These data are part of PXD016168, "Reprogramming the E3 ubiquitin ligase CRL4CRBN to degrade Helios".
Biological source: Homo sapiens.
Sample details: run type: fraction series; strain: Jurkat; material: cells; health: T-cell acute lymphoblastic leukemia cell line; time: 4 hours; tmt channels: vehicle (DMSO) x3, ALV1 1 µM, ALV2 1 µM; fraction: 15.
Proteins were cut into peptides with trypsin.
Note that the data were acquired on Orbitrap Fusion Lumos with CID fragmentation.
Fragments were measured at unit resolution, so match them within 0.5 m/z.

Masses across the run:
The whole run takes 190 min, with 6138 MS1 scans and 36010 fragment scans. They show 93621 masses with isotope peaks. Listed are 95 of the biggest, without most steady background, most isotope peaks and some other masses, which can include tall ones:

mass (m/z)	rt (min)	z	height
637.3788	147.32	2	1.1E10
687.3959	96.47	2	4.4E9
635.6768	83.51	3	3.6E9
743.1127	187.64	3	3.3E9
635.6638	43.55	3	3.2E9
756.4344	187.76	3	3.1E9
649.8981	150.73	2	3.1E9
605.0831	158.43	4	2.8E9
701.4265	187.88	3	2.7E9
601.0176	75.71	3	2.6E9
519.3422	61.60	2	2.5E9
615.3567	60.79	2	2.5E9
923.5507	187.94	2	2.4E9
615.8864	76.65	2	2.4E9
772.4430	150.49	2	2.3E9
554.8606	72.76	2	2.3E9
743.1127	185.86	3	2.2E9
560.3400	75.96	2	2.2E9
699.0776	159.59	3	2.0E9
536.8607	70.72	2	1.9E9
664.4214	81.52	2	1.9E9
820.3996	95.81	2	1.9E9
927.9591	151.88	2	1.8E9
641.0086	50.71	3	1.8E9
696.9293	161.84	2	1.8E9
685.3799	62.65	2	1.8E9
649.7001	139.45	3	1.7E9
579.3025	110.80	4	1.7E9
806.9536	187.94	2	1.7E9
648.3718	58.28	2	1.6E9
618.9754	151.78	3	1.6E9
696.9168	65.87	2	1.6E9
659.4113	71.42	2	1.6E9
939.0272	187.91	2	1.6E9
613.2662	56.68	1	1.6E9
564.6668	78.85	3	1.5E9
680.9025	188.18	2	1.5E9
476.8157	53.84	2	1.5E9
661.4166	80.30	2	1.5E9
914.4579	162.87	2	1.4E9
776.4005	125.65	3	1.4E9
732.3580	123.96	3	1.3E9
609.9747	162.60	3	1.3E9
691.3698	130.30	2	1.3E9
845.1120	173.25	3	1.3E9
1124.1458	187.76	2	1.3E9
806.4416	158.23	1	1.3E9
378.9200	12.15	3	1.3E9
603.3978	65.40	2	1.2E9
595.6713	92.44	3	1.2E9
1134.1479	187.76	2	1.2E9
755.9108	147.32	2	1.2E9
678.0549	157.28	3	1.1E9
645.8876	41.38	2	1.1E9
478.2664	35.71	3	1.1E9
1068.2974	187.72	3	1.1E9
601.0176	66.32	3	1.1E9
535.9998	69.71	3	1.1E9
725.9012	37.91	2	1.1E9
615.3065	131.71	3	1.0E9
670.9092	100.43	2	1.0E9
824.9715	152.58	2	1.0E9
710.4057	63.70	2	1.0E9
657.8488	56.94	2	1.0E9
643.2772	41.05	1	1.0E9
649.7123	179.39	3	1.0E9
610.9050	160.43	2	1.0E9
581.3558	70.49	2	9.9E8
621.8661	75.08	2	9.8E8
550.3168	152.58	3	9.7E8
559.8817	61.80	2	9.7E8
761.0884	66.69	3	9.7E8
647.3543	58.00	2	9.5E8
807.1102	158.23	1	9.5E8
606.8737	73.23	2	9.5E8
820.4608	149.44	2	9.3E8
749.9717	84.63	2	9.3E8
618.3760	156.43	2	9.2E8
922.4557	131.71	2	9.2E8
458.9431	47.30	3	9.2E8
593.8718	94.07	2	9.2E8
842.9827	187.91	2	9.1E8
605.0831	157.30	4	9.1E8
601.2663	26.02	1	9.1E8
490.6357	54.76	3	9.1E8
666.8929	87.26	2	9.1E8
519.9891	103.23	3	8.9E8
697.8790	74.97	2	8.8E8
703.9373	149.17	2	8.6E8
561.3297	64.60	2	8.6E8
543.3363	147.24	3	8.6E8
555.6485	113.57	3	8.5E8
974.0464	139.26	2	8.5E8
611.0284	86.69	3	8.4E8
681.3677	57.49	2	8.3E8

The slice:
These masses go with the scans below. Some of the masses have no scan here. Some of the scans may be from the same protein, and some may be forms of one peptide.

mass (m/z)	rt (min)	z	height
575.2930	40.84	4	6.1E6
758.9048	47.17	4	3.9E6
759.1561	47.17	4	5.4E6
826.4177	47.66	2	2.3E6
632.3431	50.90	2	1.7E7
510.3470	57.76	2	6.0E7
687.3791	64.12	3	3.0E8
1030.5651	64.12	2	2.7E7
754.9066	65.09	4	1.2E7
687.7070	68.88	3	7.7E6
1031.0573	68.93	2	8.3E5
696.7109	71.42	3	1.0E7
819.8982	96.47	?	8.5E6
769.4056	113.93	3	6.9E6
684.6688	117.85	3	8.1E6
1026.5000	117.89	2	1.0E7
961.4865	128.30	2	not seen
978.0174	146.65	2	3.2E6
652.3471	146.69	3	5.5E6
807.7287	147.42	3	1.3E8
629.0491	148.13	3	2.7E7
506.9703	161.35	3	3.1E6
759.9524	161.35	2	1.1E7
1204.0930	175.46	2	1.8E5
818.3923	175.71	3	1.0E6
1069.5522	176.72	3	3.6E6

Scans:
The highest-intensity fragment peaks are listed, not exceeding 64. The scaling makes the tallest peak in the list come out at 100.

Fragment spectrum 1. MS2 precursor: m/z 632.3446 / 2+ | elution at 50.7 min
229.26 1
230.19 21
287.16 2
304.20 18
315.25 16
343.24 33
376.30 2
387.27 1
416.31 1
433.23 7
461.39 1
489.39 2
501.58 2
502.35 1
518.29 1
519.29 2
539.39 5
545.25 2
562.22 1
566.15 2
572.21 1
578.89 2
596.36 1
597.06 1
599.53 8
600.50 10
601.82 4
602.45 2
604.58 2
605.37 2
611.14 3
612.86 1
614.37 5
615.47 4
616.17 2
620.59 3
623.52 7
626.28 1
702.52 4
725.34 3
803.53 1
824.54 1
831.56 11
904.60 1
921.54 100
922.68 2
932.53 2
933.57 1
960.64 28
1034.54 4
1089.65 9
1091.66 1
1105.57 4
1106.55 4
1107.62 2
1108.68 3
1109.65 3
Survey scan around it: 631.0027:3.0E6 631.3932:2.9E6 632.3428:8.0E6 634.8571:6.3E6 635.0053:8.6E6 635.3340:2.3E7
Matches: {"[TMT6plex]-IPVYEEER": "fairly confident"}
Protein: Metal transporter CNNM3 (CNNM3, Q8NE01)
Peak annotations: y2-NH3 287.16, y2 304.20, a1 315.25, b1 343.24, y3 433.23, b3 539.39, parent-H2O²⁺ 623.52, b4 702.52, y5 725.34, b5 831.56, y7 921.54, y7 isotope 922.68, a6 932.53, b6 960.64, b7 1089.65

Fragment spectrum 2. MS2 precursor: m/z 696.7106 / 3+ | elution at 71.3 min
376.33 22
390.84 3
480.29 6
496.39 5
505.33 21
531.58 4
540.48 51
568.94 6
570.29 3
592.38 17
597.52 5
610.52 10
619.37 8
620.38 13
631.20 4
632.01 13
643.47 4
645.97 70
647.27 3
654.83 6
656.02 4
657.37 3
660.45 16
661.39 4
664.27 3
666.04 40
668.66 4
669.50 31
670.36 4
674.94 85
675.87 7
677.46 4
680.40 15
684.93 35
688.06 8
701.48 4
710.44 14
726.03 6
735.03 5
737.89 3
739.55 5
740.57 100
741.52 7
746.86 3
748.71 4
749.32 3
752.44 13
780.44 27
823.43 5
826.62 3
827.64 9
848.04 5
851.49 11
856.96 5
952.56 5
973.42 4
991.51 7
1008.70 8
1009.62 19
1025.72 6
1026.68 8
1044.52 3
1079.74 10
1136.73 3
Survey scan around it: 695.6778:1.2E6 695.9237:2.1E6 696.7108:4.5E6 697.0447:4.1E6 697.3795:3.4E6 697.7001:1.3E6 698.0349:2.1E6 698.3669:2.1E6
Matches: {"[TMT6plex]-QVLVAPGNAGTAC[Carbamidomethyl]S[Formyl]EK[TMT6plex]": "fairly confident"}
Protein: Trifunctional purine biosynthetic protein adenosine-3 (GART, P22102)
Peak annotations: y1 376.33, b9²⁺ 540.48, b10²⁺ 568.94, b11-H2O²⁺ 610.52, b11²⁺ 619.37, y3 620.38, b12-H2O²⁺ 645.97, y11-H2O²⁺ 666.04, b4 669.50, b4 isotope 670.36, y11²⁺ 674.94, y12²⁺ 710.44, b13²⁺ 735.03, b5 740.57, b5 isotope 741.52, y4 780.44, b15-H2O²⁺ 848.04, y5 851.49, y6 952.56, y7-H2O 991.51, b8 1008.70, y7 1009.62, b9 1079.74, b10 1136.73

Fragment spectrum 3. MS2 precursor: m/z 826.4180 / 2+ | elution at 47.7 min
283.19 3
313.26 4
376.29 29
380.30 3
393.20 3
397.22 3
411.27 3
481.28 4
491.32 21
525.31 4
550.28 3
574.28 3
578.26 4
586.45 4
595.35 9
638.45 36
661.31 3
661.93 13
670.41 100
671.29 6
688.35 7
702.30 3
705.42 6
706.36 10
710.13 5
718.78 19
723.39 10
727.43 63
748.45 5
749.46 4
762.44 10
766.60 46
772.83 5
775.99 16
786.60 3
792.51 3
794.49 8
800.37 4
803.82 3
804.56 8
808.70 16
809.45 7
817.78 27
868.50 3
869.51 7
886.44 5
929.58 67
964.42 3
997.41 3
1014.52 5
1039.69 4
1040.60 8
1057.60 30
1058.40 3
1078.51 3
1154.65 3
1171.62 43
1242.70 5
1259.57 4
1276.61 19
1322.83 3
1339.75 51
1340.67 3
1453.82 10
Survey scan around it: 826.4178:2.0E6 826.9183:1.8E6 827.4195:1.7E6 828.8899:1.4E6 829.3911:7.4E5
Matches: {"TPNPANQYQFDK[TMT6plex]": "confident"}
Protein: THO complex subunit 5 (THOC5, Q13769)
Peak annotations: b3 313.26, y1 376.29, b4-NH3 393.20, b5 481.28, y2 491.32, b6-NH3 578.26, y7²⁺ 586.45, b6 595.35, y3 638.45, y9²⁺ 670.41, b7-H2O 705.42, b7-NH3 706.36, b7 723.39, y10²⁺ 727.43, y4-H2O 748.45, y4 766.60, y11²⁺ 775.99, parent-H2O²⁺ 817.78, b8-H2O 868.50, b8-NH3 869.51, b8 886.44, y5 929.58, b9-NH3 997.41, b9 1014.52, y6-H2O 1039.69, y6-NH3 1040.60, y6 1057.60, y6 isotope 1058.40, y7-NH3 1154.65, y7 1171.62, y8 1242.70, b11-NH3 1259.57, b11 1276.61, y9 1339.75, y9 isotope 1340.67, y10 1453.82

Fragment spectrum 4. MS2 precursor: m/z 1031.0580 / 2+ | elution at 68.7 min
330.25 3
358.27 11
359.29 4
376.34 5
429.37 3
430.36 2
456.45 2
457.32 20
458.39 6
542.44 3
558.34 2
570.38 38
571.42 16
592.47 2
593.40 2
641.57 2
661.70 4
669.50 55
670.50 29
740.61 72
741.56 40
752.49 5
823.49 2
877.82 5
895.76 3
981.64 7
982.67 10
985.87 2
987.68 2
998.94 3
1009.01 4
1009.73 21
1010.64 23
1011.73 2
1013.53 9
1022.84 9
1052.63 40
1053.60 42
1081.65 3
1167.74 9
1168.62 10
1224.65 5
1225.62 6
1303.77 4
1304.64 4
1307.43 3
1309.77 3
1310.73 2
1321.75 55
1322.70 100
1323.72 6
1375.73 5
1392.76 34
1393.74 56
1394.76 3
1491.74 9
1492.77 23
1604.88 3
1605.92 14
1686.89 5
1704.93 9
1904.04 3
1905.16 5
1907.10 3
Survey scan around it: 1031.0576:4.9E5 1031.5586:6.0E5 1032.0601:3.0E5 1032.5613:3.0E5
Against scan 2, this peptide measures about 27.01 Da lighter. The peaks in common include that scan's b4, b5 and y1.
Matches: {"[TMT6plex]-QVLVAPGN[Deamidated]AGTAC[Carbamidomethyl]SEK[TMT6plex]": "confident"}
Protein: Trifunctional purine biosynthetic protein adenosine-3 (GART, P22102)
Peak annotations: a1 330.25, b1 358.27, y1 376.34, a2 429.37, b2 457.32, b2 isotope 458.39, a3 542.44, b3 570.38, b3 isotope 571.42, y3 592.47, a4 641.57, b4 669.50, b4 isotope 670.50, b5 740.61, b5 isotope 741.56, y4 752.49, y5 823.49, b8 1009.73, parent-NH3²⁺ 1022.84, y8 1052.63, y9 1167.74, y10 1224.65, y11-H2O 1303.77, y11-NH3 1304.64, b12 1309.77, b12 isotope 1310.73, y11 1321.75, y12-NH3 1375.73, y12 1392.76, y13 1491.74, y14 1604.88, y15-NH3 1686.89

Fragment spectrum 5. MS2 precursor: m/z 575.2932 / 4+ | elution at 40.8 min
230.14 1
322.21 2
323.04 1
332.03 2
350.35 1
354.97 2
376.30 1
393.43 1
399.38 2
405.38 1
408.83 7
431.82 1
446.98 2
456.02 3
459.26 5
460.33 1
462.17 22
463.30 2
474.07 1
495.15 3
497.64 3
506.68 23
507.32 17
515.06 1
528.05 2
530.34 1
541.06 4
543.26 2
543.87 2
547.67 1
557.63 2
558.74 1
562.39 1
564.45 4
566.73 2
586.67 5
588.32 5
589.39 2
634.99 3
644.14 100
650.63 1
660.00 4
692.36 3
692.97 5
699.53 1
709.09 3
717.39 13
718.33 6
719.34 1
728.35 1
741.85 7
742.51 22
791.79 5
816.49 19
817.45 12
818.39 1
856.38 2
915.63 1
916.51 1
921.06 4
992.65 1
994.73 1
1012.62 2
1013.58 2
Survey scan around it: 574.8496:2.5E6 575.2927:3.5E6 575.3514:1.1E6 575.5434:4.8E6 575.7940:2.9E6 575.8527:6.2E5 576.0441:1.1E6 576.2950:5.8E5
Matches: {"[TMT6plex]-RPPSAATTC[Carbamidomethyl]DPVVEEHFR": "confident"}
Protein: Transcription cofactor vestigial-like protein 4 (VGLL4, Q14135)
Peak annotations: y2 322.21, y6²⁺ 408.83, b7²⁺ 456.02, y3 459.26, y3 isotope 460.33, b8²⁺ or y8²⁺ 506.68, y9²⁺ 564.45, b9²⁺ 586.67, y4 588.32, y4 isotope 589.39, b10²⁺ or y10²⁺ 644.14, b11²⁺ 692.36, y5 717.39, y5 isotope 718.33, b12²⁺ 741.85, y6 or y14²⁺ 816.49

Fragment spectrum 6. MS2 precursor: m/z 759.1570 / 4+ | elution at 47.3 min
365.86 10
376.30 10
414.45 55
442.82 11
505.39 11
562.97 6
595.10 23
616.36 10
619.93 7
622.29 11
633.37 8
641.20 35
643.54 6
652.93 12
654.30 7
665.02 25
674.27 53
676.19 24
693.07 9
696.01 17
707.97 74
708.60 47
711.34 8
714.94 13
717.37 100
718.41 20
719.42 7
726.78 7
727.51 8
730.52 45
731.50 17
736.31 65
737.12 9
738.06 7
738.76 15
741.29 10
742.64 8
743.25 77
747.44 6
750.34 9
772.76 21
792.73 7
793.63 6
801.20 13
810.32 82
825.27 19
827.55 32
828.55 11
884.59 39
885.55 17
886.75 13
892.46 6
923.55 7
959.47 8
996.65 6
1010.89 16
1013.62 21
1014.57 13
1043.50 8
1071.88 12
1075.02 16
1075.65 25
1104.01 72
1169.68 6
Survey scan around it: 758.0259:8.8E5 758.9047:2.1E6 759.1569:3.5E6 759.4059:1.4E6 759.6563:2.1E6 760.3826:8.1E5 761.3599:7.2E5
Matches: {"[TMT6plex]-EPM[Oxidation]DLK[TMT6plex]PEPHSQGVEGPPQEK[TMT6plex] picked at isotope +1": "fairly confident"}
Protein: E3 ubiquitin-protein ligase RNF25 (RNF25, Q96BH1)
Peak annotations: y4²⁺ 365.86, y1 376.30, y5²⁺ 414.45, y6²⁺ 442.82, y2 505.39, b6²⁺ 595.10, b12³⁺ 622.29, y3 633.37, b13³⁺ 641.20, b7²⁺ 643.54, b14³⁺ 674.27, y11²⁺ 693.07, b8²⁺ 707.97, b15³⁺ 717.37, y4 730.52, y4 isotope 731.50, b16³⁺ 736.31, y17³⁺ 772.76, y13-H2O²⁺ or b18³⁺ 801.20, y13²⁺ 810.32, b10²⁺ 825.27, y5 827.55, y5 isotope 828.55, y6 884.59, y6 isotope 885.55, y7-NH3 996.65, b14²⁺ 1010.89, y7 1013.62, y7 isotope 1014.57, b15²⁺ 1075.02, b16²⁺ 1104.01, y9 1169.68

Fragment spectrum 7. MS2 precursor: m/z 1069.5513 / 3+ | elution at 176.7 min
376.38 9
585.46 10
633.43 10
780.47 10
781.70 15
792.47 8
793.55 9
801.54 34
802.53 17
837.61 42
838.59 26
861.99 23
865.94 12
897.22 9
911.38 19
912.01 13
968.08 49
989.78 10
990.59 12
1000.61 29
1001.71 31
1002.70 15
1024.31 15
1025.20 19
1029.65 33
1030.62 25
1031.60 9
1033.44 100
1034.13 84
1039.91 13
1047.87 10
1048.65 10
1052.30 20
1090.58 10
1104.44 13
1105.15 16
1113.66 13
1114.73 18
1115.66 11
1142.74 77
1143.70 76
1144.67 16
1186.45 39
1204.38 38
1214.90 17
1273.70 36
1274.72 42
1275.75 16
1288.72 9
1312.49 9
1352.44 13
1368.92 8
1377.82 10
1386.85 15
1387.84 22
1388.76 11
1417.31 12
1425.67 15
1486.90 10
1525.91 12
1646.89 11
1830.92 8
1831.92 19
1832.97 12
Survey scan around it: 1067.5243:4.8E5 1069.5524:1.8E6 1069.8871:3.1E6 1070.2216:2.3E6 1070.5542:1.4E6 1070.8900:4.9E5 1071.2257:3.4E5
Matches: {"[TMT6plex]-EILTDNNIPHGQC[Carbamidomethyl]VIC[Carbamidomethyl]LYGFQEK[TMT6plex]": "confident"}
Protein: E3 ubiquitin-protein ligase RNF25 (RNF25, Q96BH1)
Peak annotations: y1 376.38, b3 585.46, y3 633.43, y4 780.47, b12²⁺ 781.70, b5 801.54, b5 isotope 802.53, y5 837.61, y5 isotope 838.59, b14²⁺ 911.38, y6 1000.61, y15-H2O²⁺ 1024.31, b7 1029.65, b7 isotope 1030.62, y15²⁺ 1033.44, b16²⁺ 1047.87, b17²⁺ 1104.44, y7 1113.66, a8 1114.73, b8 1142.74, y8 1273.70, y9 1386.85, y13 1830.92

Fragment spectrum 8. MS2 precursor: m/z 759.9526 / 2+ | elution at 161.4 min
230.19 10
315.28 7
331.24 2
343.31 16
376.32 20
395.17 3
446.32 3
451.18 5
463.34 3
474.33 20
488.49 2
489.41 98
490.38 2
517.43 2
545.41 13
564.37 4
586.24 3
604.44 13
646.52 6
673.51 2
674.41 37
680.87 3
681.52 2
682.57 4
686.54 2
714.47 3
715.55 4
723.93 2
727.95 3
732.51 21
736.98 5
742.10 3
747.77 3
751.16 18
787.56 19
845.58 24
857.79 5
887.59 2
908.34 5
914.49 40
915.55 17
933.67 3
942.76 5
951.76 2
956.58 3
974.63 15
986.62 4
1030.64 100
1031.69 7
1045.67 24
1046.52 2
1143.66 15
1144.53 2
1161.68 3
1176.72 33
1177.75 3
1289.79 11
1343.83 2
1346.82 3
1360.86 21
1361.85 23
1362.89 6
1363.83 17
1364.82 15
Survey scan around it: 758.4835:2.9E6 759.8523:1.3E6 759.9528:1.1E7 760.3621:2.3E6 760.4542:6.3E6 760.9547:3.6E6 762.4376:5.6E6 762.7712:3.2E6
Matches: {"[TMT6plex]-LMAEIQDLK[TMT6plex]": "confident"}
Protein: THO complex subunit 5 (THOC5, Q13769)
Peak annotations: a1 315.28, b1 343.31, y1 376.32, a2 446.32, b2 474.33, y2 489.41, y2 isotope 490.38, a3 517.43, b3 545.41, y3 604.44, a4 646.52, b4 674.41, y4-H2O 714.47, y4-NH3 715.55, y4 732.51, parent-H2O²⁺ 751.16, b5 787.56, y5 845.58, y6-H2O 956.58, y6 974.63, b7 1030.64, b7 isotope 1031.69, y7 1045.67, y7 isotope 1046.52, b8 1143.66, b8 isotope 1144.53, y8 1176.72, y8 isotope 1177.75

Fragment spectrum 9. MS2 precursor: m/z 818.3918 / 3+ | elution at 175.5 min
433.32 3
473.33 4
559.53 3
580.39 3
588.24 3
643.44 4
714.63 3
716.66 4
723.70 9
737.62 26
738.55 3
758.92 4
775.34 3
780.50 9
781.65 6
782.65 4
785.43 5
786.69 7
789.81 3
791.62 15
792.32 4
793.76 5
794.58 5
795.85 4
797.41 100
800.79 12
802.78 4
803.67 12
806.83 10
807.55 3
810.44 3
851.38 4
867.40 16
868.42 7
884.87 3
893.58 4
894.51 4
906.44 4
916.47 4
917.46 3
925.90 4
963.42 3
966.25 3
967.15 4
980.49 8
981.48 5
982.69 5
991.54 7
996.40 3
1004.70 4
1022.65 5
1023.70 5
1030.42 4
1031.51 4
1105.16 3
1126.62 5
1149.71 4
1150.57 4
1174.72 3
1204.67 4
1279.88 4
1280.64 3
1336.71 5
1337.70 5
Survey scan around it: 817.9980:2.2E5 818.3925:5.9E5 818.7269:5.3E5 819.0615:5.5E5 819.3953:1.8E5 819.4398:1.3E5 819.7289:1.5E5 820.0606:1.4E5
Matches: {"[TMT6plex]-VFSW[Dioxidation]LQQEGHLSEEEM[Oxidation]AR": "fairly confident"}
Protein: Trifunctional purine biosynthetic protein adenosine-3 (GART, P22102)
Peak annotations: b10²⁺ 737.62, y13²⁺ or y6 780.50, y7 867.40, y7 isotope 868.42, y8 980.49, y8 isotope 981.48, b6 1022.65, y10 1174.72, b9 1336.71, b9 isotope 1337.70

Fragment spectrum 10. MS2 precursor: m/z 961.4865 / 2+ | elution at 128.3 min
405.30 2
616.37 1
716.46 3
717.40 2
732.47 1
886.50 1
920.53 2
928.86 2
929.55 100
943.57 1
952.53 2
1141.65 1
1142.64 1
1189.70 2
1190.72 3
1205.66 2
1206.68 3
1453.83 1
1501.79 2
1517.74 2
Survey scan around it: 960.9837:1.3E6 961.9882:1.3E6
Matches: unknown

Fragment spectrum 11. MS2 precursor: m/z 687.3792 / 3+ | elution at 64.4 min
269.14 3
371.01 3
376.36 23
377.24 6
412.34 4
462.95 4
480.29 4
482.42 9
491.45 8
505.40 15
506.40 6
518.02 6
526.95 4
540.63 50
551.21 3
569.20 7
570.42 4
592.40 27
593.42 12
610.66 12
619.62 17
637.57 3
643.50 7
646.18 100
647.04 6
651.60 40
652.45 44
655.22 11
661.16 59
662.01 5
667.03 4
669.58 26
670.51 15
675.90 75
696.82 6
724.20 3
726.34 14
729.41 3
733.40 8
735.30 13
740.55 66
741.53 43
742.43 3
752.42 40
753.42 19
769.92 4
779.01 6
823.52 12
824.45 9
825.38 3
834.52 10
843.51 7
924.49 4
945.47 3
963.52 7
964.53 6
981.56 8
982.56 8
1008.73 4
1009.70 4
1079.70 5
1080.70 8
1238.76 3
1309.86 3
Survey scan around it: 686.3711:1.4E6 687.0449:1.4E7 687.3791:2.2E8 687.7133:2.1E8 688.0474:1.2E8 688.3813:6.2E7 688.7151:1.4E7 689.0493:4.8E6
Against scan 4, this peptide measures about 0.99 Da lighter. Recurring here: that scan's b4, b5, y1, y3, y4 and y5.
Matches: {"[TMT6plex]-QVLVAPGNAGTAC[Carbamidomethyl]SEK[TMT6plex]": "confident"}
Protein: Trifunctional purine biosynthetic protein adenosine-3 (GART, P22102)
Peak annotations: y1 376.36, y1 isotope 377.24, y5²⁺ 412.34, y6²⁺ 462.95, y7²⁺ 491.45, y2 505.40, y2 isotope 506.40, y8²⁺ 526.95, b9²⁺ 540.63, y3 592.40, y3 isotope 593.42, b11-H2O²⁺ 610.66, b11²⁺ 619.62, b12-H2O²⁺ 646.18, b4-H2O 651.60, b12²⁺ 655.22, y11²⁺ 661.16, b4 669.58, b4 isotope 670.51, b13²⁺ 735.30, b5 740.55, y4 752.42, y4 isotope 753.42, y5 823.52, y6 924.49, y7-H2O 963.52, y7 981.56, b8 1008.73, b9 1079.70

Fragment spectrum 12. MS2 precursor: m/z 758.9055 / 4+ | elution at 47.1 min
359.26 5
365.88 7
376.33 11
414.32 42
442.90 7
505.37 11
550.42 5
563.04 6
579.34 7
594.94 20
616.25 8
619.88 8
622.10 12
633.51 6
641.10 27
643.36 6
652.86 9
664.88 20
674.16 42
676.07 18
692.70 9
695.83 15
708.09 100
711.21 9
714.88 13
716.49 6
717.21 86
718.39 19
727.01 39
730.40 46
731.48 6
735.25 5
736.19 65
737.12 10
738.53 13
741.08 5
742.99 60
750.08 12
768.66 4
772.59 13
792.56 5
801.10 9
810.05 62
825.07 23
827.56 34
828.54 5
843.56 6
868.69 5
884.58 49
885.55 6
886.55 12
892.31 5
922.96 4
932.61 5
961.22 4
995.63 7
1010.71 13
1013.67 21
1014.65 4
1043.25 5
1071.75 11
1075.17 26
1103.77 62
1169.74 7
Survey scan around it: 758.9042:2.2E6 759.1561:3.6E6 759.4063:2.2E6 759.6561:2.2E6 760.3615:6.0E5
Matches: {"[TMT6plex]-EPM[Oxidation]DLK[TMT6plex]PEPHSQGVEGPPQEK[TMT6plex]": "confident"}
Protein: E3 ubiquitin-protein ligase RNF25 (RNF25, Q96BH1)
Peak annotations: b1 359.26, y4²⁺ 365.88, y1 376.33, y5²⁺ 414.32, y6²⁺ 442.90, y2 505.37, b6²⁺ 594.94, b12³⁺ 622.10, y3 633.51, b7²⁺ 643.36, b14³⁺ 674.16, b8²⁺ 708.09, b15³⁺ 717.21, y4 730.40, y4 isotope 731.48, b16³⁺ 736.19, y17³⁺ 772.59, y13-H2O²⁺ or b18³⁺ 801.10, y13²⁺ 810.05, b10²⁺ 825.07, y5 827.56, y5 isotope 828.54, b11²⁺ 868.69, y6 884.58, y6 isotope 885.55, y15²⁺ 922.96, b12²⁺ 932.61, b13²⁺ 961.22, y7-H2O 995.63, b14²⁺ 1010.71, y7 1013.67, y7 isotope 1014.65, b15²⁺ 1075.17, b16²⁺ 1103.77, y9 1169.74

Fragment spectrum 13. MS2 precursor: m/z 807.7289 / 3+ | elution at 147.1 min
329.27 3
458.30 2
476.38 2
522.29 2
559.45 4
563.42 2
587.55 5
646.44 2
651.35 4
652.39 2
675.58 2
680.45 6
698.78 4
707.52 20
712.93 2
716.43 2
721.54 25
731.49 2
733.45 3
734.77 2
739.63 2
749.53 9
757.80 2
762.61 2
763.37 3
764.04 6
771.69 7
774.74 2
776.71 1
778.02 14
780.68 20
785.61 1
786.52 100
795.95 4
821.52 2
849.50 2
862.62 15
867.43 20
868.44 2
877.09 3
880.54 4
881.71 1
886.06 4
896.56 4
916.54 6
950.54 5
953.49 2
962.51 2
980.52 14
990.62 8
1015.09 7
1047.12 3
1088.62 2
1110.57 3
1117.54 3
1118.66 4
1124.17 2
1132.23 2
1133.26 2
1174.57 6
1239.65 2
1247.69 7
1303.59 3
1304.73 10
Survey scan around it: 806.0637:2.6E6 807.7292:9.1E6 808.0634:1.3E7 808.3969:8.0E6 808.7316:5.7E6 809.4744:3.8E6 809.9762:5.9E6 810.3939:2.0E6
Against scan 9, the neutral mass is about 31.99 Da lighter. Shared peaks include that scan's y7, y8 and y10. Moved by the same mass: that scan's b6 to 990.62, b9 to 1304.73.
Matches: {"[TMT6plex]-VFSWLQQEGHLSEEEM[Oxidation]AR": "confident"}
Protein: Trifunctional purine biosynthetic protein adenosine-3 (GART, P22102)
Peak annotations: b1 329.27, b2-H2O 458.30, b2 476.38, y9²⁺ 559.45, b3 563.42, y5 651.35, y12-H2O²⁺ 707.52, y12²⁺ 716.43, b10²⁺ or a4 721.54, b4 749.53, y6-NH3 763.37, b11²⁺ 778.02, y13²⁺ 780.68, b12²⁺ 821.52, b5 862.62, y7 867.43, y7 isotope 868.44, b13-H2O²⁺ 877.09, b13²⁺ 886.06, b14²⁺ 950.54, y8 980.52, b6 990.62, b15²⁺ 1015.09, y17²⁺ 1047.12, b16²⁺ 1088.62, y9 1117.54, b7 1118.66, y10 1174.57, b8 1247.69, y11 1303.59, b9 1304.73

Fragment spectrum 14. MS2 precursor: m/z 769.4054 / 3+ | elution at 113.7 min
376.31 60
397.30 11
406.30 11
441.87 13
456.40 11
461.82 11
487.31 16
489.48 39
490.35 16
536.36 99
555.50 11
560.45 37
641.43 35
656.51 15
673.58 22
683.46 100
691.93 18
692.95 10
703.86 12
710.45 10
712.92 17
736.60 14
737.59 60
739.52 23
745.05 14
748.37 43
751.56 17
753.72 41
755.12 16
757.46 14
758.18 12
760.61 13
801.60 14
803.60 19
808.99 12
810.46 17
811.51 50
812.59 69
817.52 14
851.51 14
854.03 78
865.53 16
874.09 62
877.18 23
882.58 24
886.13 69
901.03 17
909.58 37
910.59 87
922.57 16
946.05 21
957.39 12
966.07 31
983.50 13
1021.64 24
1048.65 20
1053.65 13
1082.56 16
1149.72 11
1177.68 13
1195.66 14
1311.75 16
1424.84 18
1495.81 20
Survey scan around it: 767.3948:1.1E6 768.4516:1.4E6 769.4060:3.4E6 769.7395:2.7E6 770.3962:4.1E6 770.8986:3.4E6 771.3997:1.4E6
Matches: {"ISNTAISISDHTALAQFC[Carbamidomethyl]K[TMT6plex]": "confident"}
Protein: Trifunctional purine biosynthetic protein adenosine-3 (GART, P22102)
Peak annotations: y1 376.31, y4²⁺ 406.30, y5²⁺ 441.87, b5 487.31, y2 536.36, b13²⁺ 656.51, y3 683.46, y10²⁺ 710.45, b14²⁺ 712.92, b15-H2O²⁺ 739.52, y11-H2O²⁺ 745.05, b15²⁺ 748.37, y11²⁺ 753.72, y12-H2O²⁺ 801.60, b16-H2O²⁺ 803.60, y12²⁺ 810.46, y4 811.51, b16²⁺ 812.59, y13²⁺ 854.03, y5-NH3 865.53, b17-H2O²⁺ 877.18, y5 882.58, b17²⁺ 886.13, y14²⁺ 910.59, y15²⁺ 946.05, b18²⁺ 966.07, y7-H2O 1048.65, y17²⁺ 1053.65, y8-H2O 1149.72, b13 1311.75, b14 1424.84, b15 1495.81

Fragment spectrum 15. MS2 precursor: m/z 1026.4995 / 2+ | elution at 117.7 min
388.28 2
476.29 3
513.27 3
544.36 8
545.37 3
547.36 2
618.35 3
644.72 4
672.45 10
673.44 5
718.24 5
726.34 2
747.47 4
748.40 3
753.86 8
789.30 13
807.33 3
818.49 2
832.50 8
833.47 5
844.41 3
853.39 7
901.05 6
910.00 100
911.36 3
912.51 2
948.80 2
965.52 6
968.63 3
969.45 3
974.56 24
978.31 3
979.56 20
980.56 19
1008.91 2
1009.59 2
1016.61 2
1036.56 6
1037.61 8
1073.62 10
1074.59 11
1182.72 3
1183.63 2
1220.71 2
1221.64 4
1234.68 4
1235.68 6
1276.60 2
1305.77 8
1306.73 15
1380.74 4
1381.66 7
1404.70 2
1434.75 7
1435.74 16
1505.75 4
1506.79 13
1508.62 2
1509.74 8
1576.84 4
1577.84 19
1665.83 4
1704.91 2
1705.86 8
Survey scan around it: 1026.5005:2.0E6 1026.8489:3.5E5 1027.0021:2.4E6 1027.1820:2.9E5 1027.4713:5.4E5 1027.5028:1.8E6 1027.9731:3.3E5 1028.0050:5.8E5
Matches: {"[TMT6plex]-SAGVQC[Carbamidomethyl]FGPTAEAAQLES": "confident"}
Protein: Trifunctional purine biosynthetic protein adenosine-3 (GART, P22102)
Peak annotations: b2 388.28, y4 476.29, b4 544.36, b4 isotope 545.37, y5 547.36, y6 618.35, b5 672.45, b5 isotope 673.44, y7 747.47, y8 818.49, b6 832.50, b6 isotope 833.47, b7 979.56, y10 1016.61, b8 1036.56, y11 1073.62, y12 1220.71, b10 1234.68, b11 1305.77, y13 1380.74, b12 1434.75, b13 1505.75, b14 1576.84, b15 1704.91

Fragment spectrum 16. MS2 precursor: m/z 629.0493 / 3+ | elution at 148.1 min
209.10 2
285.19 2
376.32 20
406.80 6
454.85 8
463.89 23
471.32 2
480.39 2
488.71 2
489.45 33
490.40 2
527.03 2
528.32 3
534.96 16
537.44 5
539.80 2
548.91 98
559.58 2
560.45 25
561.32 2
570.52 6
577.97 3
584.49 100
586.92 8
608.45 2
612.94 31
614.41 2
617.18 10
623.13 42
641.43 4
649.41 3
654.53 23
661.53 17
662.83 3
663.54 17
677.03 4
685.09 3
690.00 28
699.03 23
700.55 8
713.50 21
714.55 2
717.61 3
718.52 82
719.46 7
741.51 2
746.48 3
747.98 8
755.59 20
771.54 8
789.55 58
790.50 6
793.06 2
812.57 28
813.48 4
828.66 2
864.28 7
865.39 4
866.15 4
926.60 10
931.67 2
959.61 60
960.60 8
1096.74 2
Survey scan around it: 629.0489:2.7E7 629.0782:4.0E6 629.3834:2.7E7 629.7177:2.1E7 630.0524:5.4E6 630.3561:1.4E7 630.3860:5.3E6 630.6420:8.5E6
Matches: {"[TMT6plex]-ALGLEVFHAGTALK[TMT6plex]": "confident"}
Protein: Trifunctional purine biosynthetic protein adenosine-3 (GART, P22102)
Peak annotations: y1 376.32, y7-H2O²⁺ 454.85, y7²⁺ 463.89, b7²⁺ 480.39, y2 489.45, y2 isotope 490.40, y8²⁺ 537.44, b8²⁺ 548.91, y3 560.45, y3 isotope 561.32, y9-H2O²⁺ 577.97, b4 or b9²⁺ 584.49, y9²⁺ 586.92, b10²⁺ 612.94, parent-H2O³⁺ 623.13, b11-H2O²⁺ 654.53, y4 661.53, b11²⁺ 663.54, b12-H2O²⁺ 690.00, b12²⁺ or y11-H2O²⁺ 699.03, y5-H2O 700.55, b5 713.50, b5 isotope 714.55, y5 718.52, y5 isotope 719.46, b13-H2O²⁺ 746.48, b13²⁺ 755.59, y6-H2O 771.54, y6 789.55, y6 isotope 790.50, b6 812.57, b6 isotope 813.48, y7 926.60, b7 959.61, b7 isotope 960.60, b8 1096.74

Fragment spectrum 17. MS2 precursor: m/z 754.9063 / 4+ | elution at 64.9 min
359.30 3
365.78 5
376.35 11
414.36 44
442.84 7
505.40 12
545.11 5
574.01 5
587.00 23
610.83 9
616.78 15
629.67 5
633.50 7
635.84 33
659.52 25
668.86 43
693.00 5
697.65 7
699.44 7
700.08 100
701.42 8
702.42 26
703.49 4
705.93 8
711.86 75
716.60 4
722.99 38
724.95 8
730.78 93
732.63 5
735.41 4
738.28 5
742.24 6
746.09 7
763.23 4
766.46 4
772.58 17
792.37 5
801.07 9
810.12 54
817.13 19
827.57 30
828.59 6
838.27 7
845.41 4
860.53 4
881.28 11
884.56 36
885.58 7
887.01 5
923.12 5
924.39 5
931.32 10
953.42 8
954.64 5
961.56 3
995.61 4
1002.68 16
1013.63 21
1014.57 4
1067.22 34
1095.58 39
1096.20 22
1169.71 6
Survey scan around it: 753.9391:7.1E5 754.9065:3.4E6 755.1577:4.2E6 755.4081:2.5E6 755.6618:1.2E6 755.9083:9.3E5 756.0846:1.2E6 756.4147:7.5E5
Against scan 12, the neutral mass is about 16.00 Da lighter. Shared peaks include scan 12's y5²⁺, y6, y6²⁺, y7, y9, y13²⁺, y15²⁺ and y17³⁺. Moved by the same mass, divided by the ion's charge: scan 12's b6²⁺ to 587.00, b8²⁺ to 700.08, b10²⁺ to 817.13, b11²⁺ to 860.53, b12³⁺ to 616.78.
Matches: {"[TMT6plex]-EPMDLK[TMT6plex]PEPHSQGVEGPPQEK[TMT6plex]": "confident"}
Protein: E3 ubiquitin-protein ligase RNF25 (RNF25, Q96BH1)
Peak annotations: y4²⁺ 365.78, y1 376.35, y5²⁺ 414.36, y6²⁺ 442.84, y2 505.40, b6²⁺ 587.00, b12³⁺ 616.78, y3 633.50, b13³⁺ or b7²⁺ 635.84, b14³⁺ 668.86, y11²⁺ 693.00, b8²⁺ 700.08, b4 702.42, b4 isotope 703.49, b15³⁺ 711.86, b16³⁺ 730.78, y17³⁺ 772.58, y13-H2O²⁺ 801.07, y13²⁺ 810.12, b10²⁺ 817.13, y5 827.57, y5 isotope 828.59, b11²⁺ 860.53, y6 884.56, y6 isotope 885.58, y15²⁺ 923.12, y7-H2O 995.61, b14²⁺ 1002.68, y7 1013.63, y7 isotope 1014.57, b15²⁺ 1067.22, b16²⁺ 1095.58, y9 1169.71

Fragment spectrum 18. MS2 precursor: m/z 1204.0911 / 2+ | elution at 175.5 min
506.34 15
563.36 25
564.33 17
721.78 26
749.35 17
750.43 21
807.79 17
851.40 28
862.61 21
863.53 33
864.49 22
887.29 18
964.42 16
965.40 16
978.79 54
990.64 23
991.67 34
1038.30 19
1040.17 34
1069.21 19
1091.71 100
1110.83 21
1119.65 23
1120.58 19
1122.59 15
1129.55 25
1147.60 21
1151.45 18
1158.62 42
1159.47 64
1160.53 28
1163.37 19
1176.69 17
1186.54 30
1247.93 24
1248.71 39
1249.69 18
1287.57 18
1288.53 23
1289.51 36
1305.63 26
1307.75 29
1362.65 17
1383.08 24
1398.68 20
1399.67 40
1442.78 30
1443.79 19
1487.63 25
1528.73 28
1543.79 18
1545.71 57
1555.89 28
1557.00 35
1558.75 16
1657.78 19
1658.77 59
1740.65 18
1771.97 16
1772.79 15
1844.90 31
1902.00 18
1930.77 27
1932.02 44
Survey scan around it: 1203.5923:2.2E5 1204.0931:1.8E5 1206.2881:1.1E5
Matches: {"[TMT6plex]-VFSWLQQ[Deamidated]EGHLSEEEMAR picked at isotope +1": "tentative", "[TMT6plex]-VFSWLQ[Deamidated]QEGHLSEEEMAR picked at isotope +1": "doubtful"}
Protein: Trifunctional purine biosynthetic protein adenosine-3 (GART, P22102), if the peptide is right
Peak annotations, assuming the first: y4 506.34, b3 563.36, b4 749.35, y7 851.40, b5 862.61, y8 964.42, b6 990.64, b7 1119.65, b7 isotope 1120.58, y10 1158.62, b8 1248.71, b8 isotope 1249.69, y11 1287.57, b9 1305.63, y12-H2O 1398.68, y12-NH3 1399.67, b10 1442.78, b10 isotope 1443.79, b11 1555.89, y14 1657.78, b13 1771.97, b13 isotope 1772.79, y16 1930.77

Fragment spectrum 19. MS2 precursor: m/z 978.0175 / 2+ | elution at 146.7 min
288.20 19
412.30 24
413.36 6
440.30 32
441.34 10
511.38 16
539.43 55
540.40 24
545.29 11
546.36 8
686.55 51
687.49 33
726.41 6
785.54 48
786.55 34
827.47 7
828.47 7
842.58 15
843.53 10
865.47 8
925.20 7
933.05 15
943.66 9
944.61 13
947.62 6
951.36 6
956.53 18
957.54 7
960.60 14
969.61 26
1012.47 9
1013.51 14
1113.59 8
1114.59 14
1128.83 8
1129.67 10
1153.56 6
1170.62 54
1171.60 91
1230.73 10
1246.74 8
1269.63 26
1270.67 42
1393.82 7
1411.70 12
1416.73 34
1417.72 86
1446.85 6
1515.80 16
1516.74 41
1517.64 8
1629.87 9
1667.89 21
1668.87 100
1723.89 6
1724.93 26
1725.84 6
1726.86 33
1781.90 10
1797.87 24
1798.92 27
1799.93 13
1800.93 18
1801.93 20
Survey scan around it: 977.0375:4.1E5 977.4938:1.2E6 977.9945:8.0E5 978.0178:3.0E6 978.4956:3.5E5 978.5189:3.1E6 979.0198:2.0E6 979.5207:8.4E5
Matches: {"[TMT6plex]-PIVFVGTGQTYC[Carbamidomethyl]DLR": "confident"}
Protein: Signal recognition particle receptor subunit alpha (SRPRA, P08240)
Peak annotations: y2 288.20, a2 412.30, b2 440.30, b2 isotope 441.34, a3 511.38, b3 539.43, b3 isotope 540.40, y4-H2O 545.29, b4 686.55, y5 726.41, b5 785.54, y6 827.47, b6 842.58, b6 isotope 843.53, b7 943.66, y8 1012.47, y9 1113.59, b9 1128.83, y10-NH3 1153.56, y10 1170.62, y11 1269.63, y12 1416.73, y13 1515.80, b13 1667.89

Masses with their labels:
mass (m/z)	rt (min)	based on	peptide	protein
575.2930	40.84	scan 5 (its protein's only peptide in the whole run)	[TMT6plex]-RPPSAATTC[Carbamidomethyl]DPVVEEHFR	VGLL4 (rests on one peptide)
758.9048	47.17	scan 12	[TMT6plex]-EPM[Oxidation]DLK[TMT6plex]PEPHSQGVEGPPQEK[TMT6plex]	RNF25
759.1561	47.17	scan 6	[TMT6plex]-EPM[Oxidation]DLK[TMT6plex]PEPHSQGVEGPPQEK[TMT6plex] picked at isotope +1	RNF25
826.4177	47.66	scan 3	TPNPANQYQFDK[TMT6plex]	THOC5
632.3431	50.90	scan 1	[TMT6plex]-IPVYEEER	CNNM3
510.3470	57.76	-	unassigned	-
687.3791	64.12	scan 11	[TMT6plex]-QVLVAPGNAGTAC[Carbamidomethyl]SEK[TMT6plex]	GART
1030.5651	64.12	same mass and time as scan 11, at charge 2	[TMT6plex]-QVLVAPGNAGTAC[Carbamidomethyl]SEK[TMT6plex]	GART
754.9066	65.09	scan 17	[TMT6plex]-EPMDLK[TMT6plex]PEPHSQGVEGPPQEK[TMT6plex]	RNF25
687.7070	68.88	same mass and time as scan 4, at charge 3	[TMT6plex]-QVLVAPGN[Deamidated]AGTAC[Carbamidomethyl]SEK[TMT6plex]	GART
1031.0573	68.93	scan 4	[TMT6plex]-QVLVAPGN[Deamidated]AGTAC[Carbamidomethyl]SEK[TMT6plex]	GART
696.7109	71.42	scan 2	[TMT6plex]-QVLVAPGNAGTAC[Carbamidomethyl]S[Formyl]EK[TMT6plex]	GART
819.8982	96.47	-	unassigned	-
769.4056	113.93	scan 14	ISNTAISISDHTALAQFC[Carbamidomethyl]K[TMT6plex]	GART
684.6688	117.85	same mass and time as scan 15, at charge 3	[TMT6plex]-SAGVQC[Carbamidomethyl]FGPTAEAAQLES	GART
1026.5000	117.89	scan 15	[TMT6plex]-SAGVQC[Carbamidomethyl]FGPTAEAAQLES	GART
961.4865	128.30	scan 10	unassigned	-
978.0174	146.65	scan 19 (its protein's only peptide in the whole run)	[TMT6plex]-PIVFVGTGQTYC[Carbamidomethyl]DLR	SRPRA (rests on one peptide)
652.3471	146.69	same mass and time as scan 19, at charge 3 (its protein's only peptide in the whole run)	[TMT6plex]-PIVFVGTGQTYC[Carbamidomethyl]DLR	SRPRA (rests on one peptide)
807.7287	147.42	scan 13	[TMT6plex]-VFSWLQQEGHLSEEEM[Oxidation]AR	GART
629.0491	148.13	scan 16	[TMT6plex]-ALGLEVFHAGTALK[TMT6plex]	GART
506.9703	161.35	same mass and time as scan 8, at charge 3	[TMT6plex]-LMAEIQDLK[TMT6plex]	THOC5
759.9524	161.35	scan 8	[TMT6plex]-LMAEIQDLK[TMT6plex]	THOC5
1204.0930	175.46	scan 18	[TMT6plex]-VFSWLQQ[Deamidated]EGHLSEEEMAR picked at isotope +1 (only a guess)	GART, if the peptide is right
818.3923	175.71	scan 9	[TMT6plex]-VFSW[Dioxidation]LQQEGHLSEEEM[Oxidation]AR	GART
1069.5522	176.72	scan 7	[TMT6plex]-EILTDNNIPHGQC[Carbamidomethyl]VIC[Carbamidomethyl]LYGFQEK[TMT6plex]	RNF25

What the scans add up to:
- Scans 2, 4, 9, 11, 13, 14, 15 and 16: 5 peptides of Trifunctional purine biosynthetic protein adenosine-3 (GART, P22102). These scans cover residues 29-63, 88-105, 362-375 and 712-729 of its 1010 residues. Scan 18 may belong here too.
- Scans 3 and 8: 2 peptides of THO complex subunit 5 (THOC5, Q13769). These scans cover residues 65-73 and 413-424 of its 683 residues.
- Scans 6, 7, 12 and 17: 2 peptides of E3 ubiquitin-protein ligase RNF25 (RNF25, Q96BH1). These scans cover residues 123-145 and 381-401 of its 459 residues.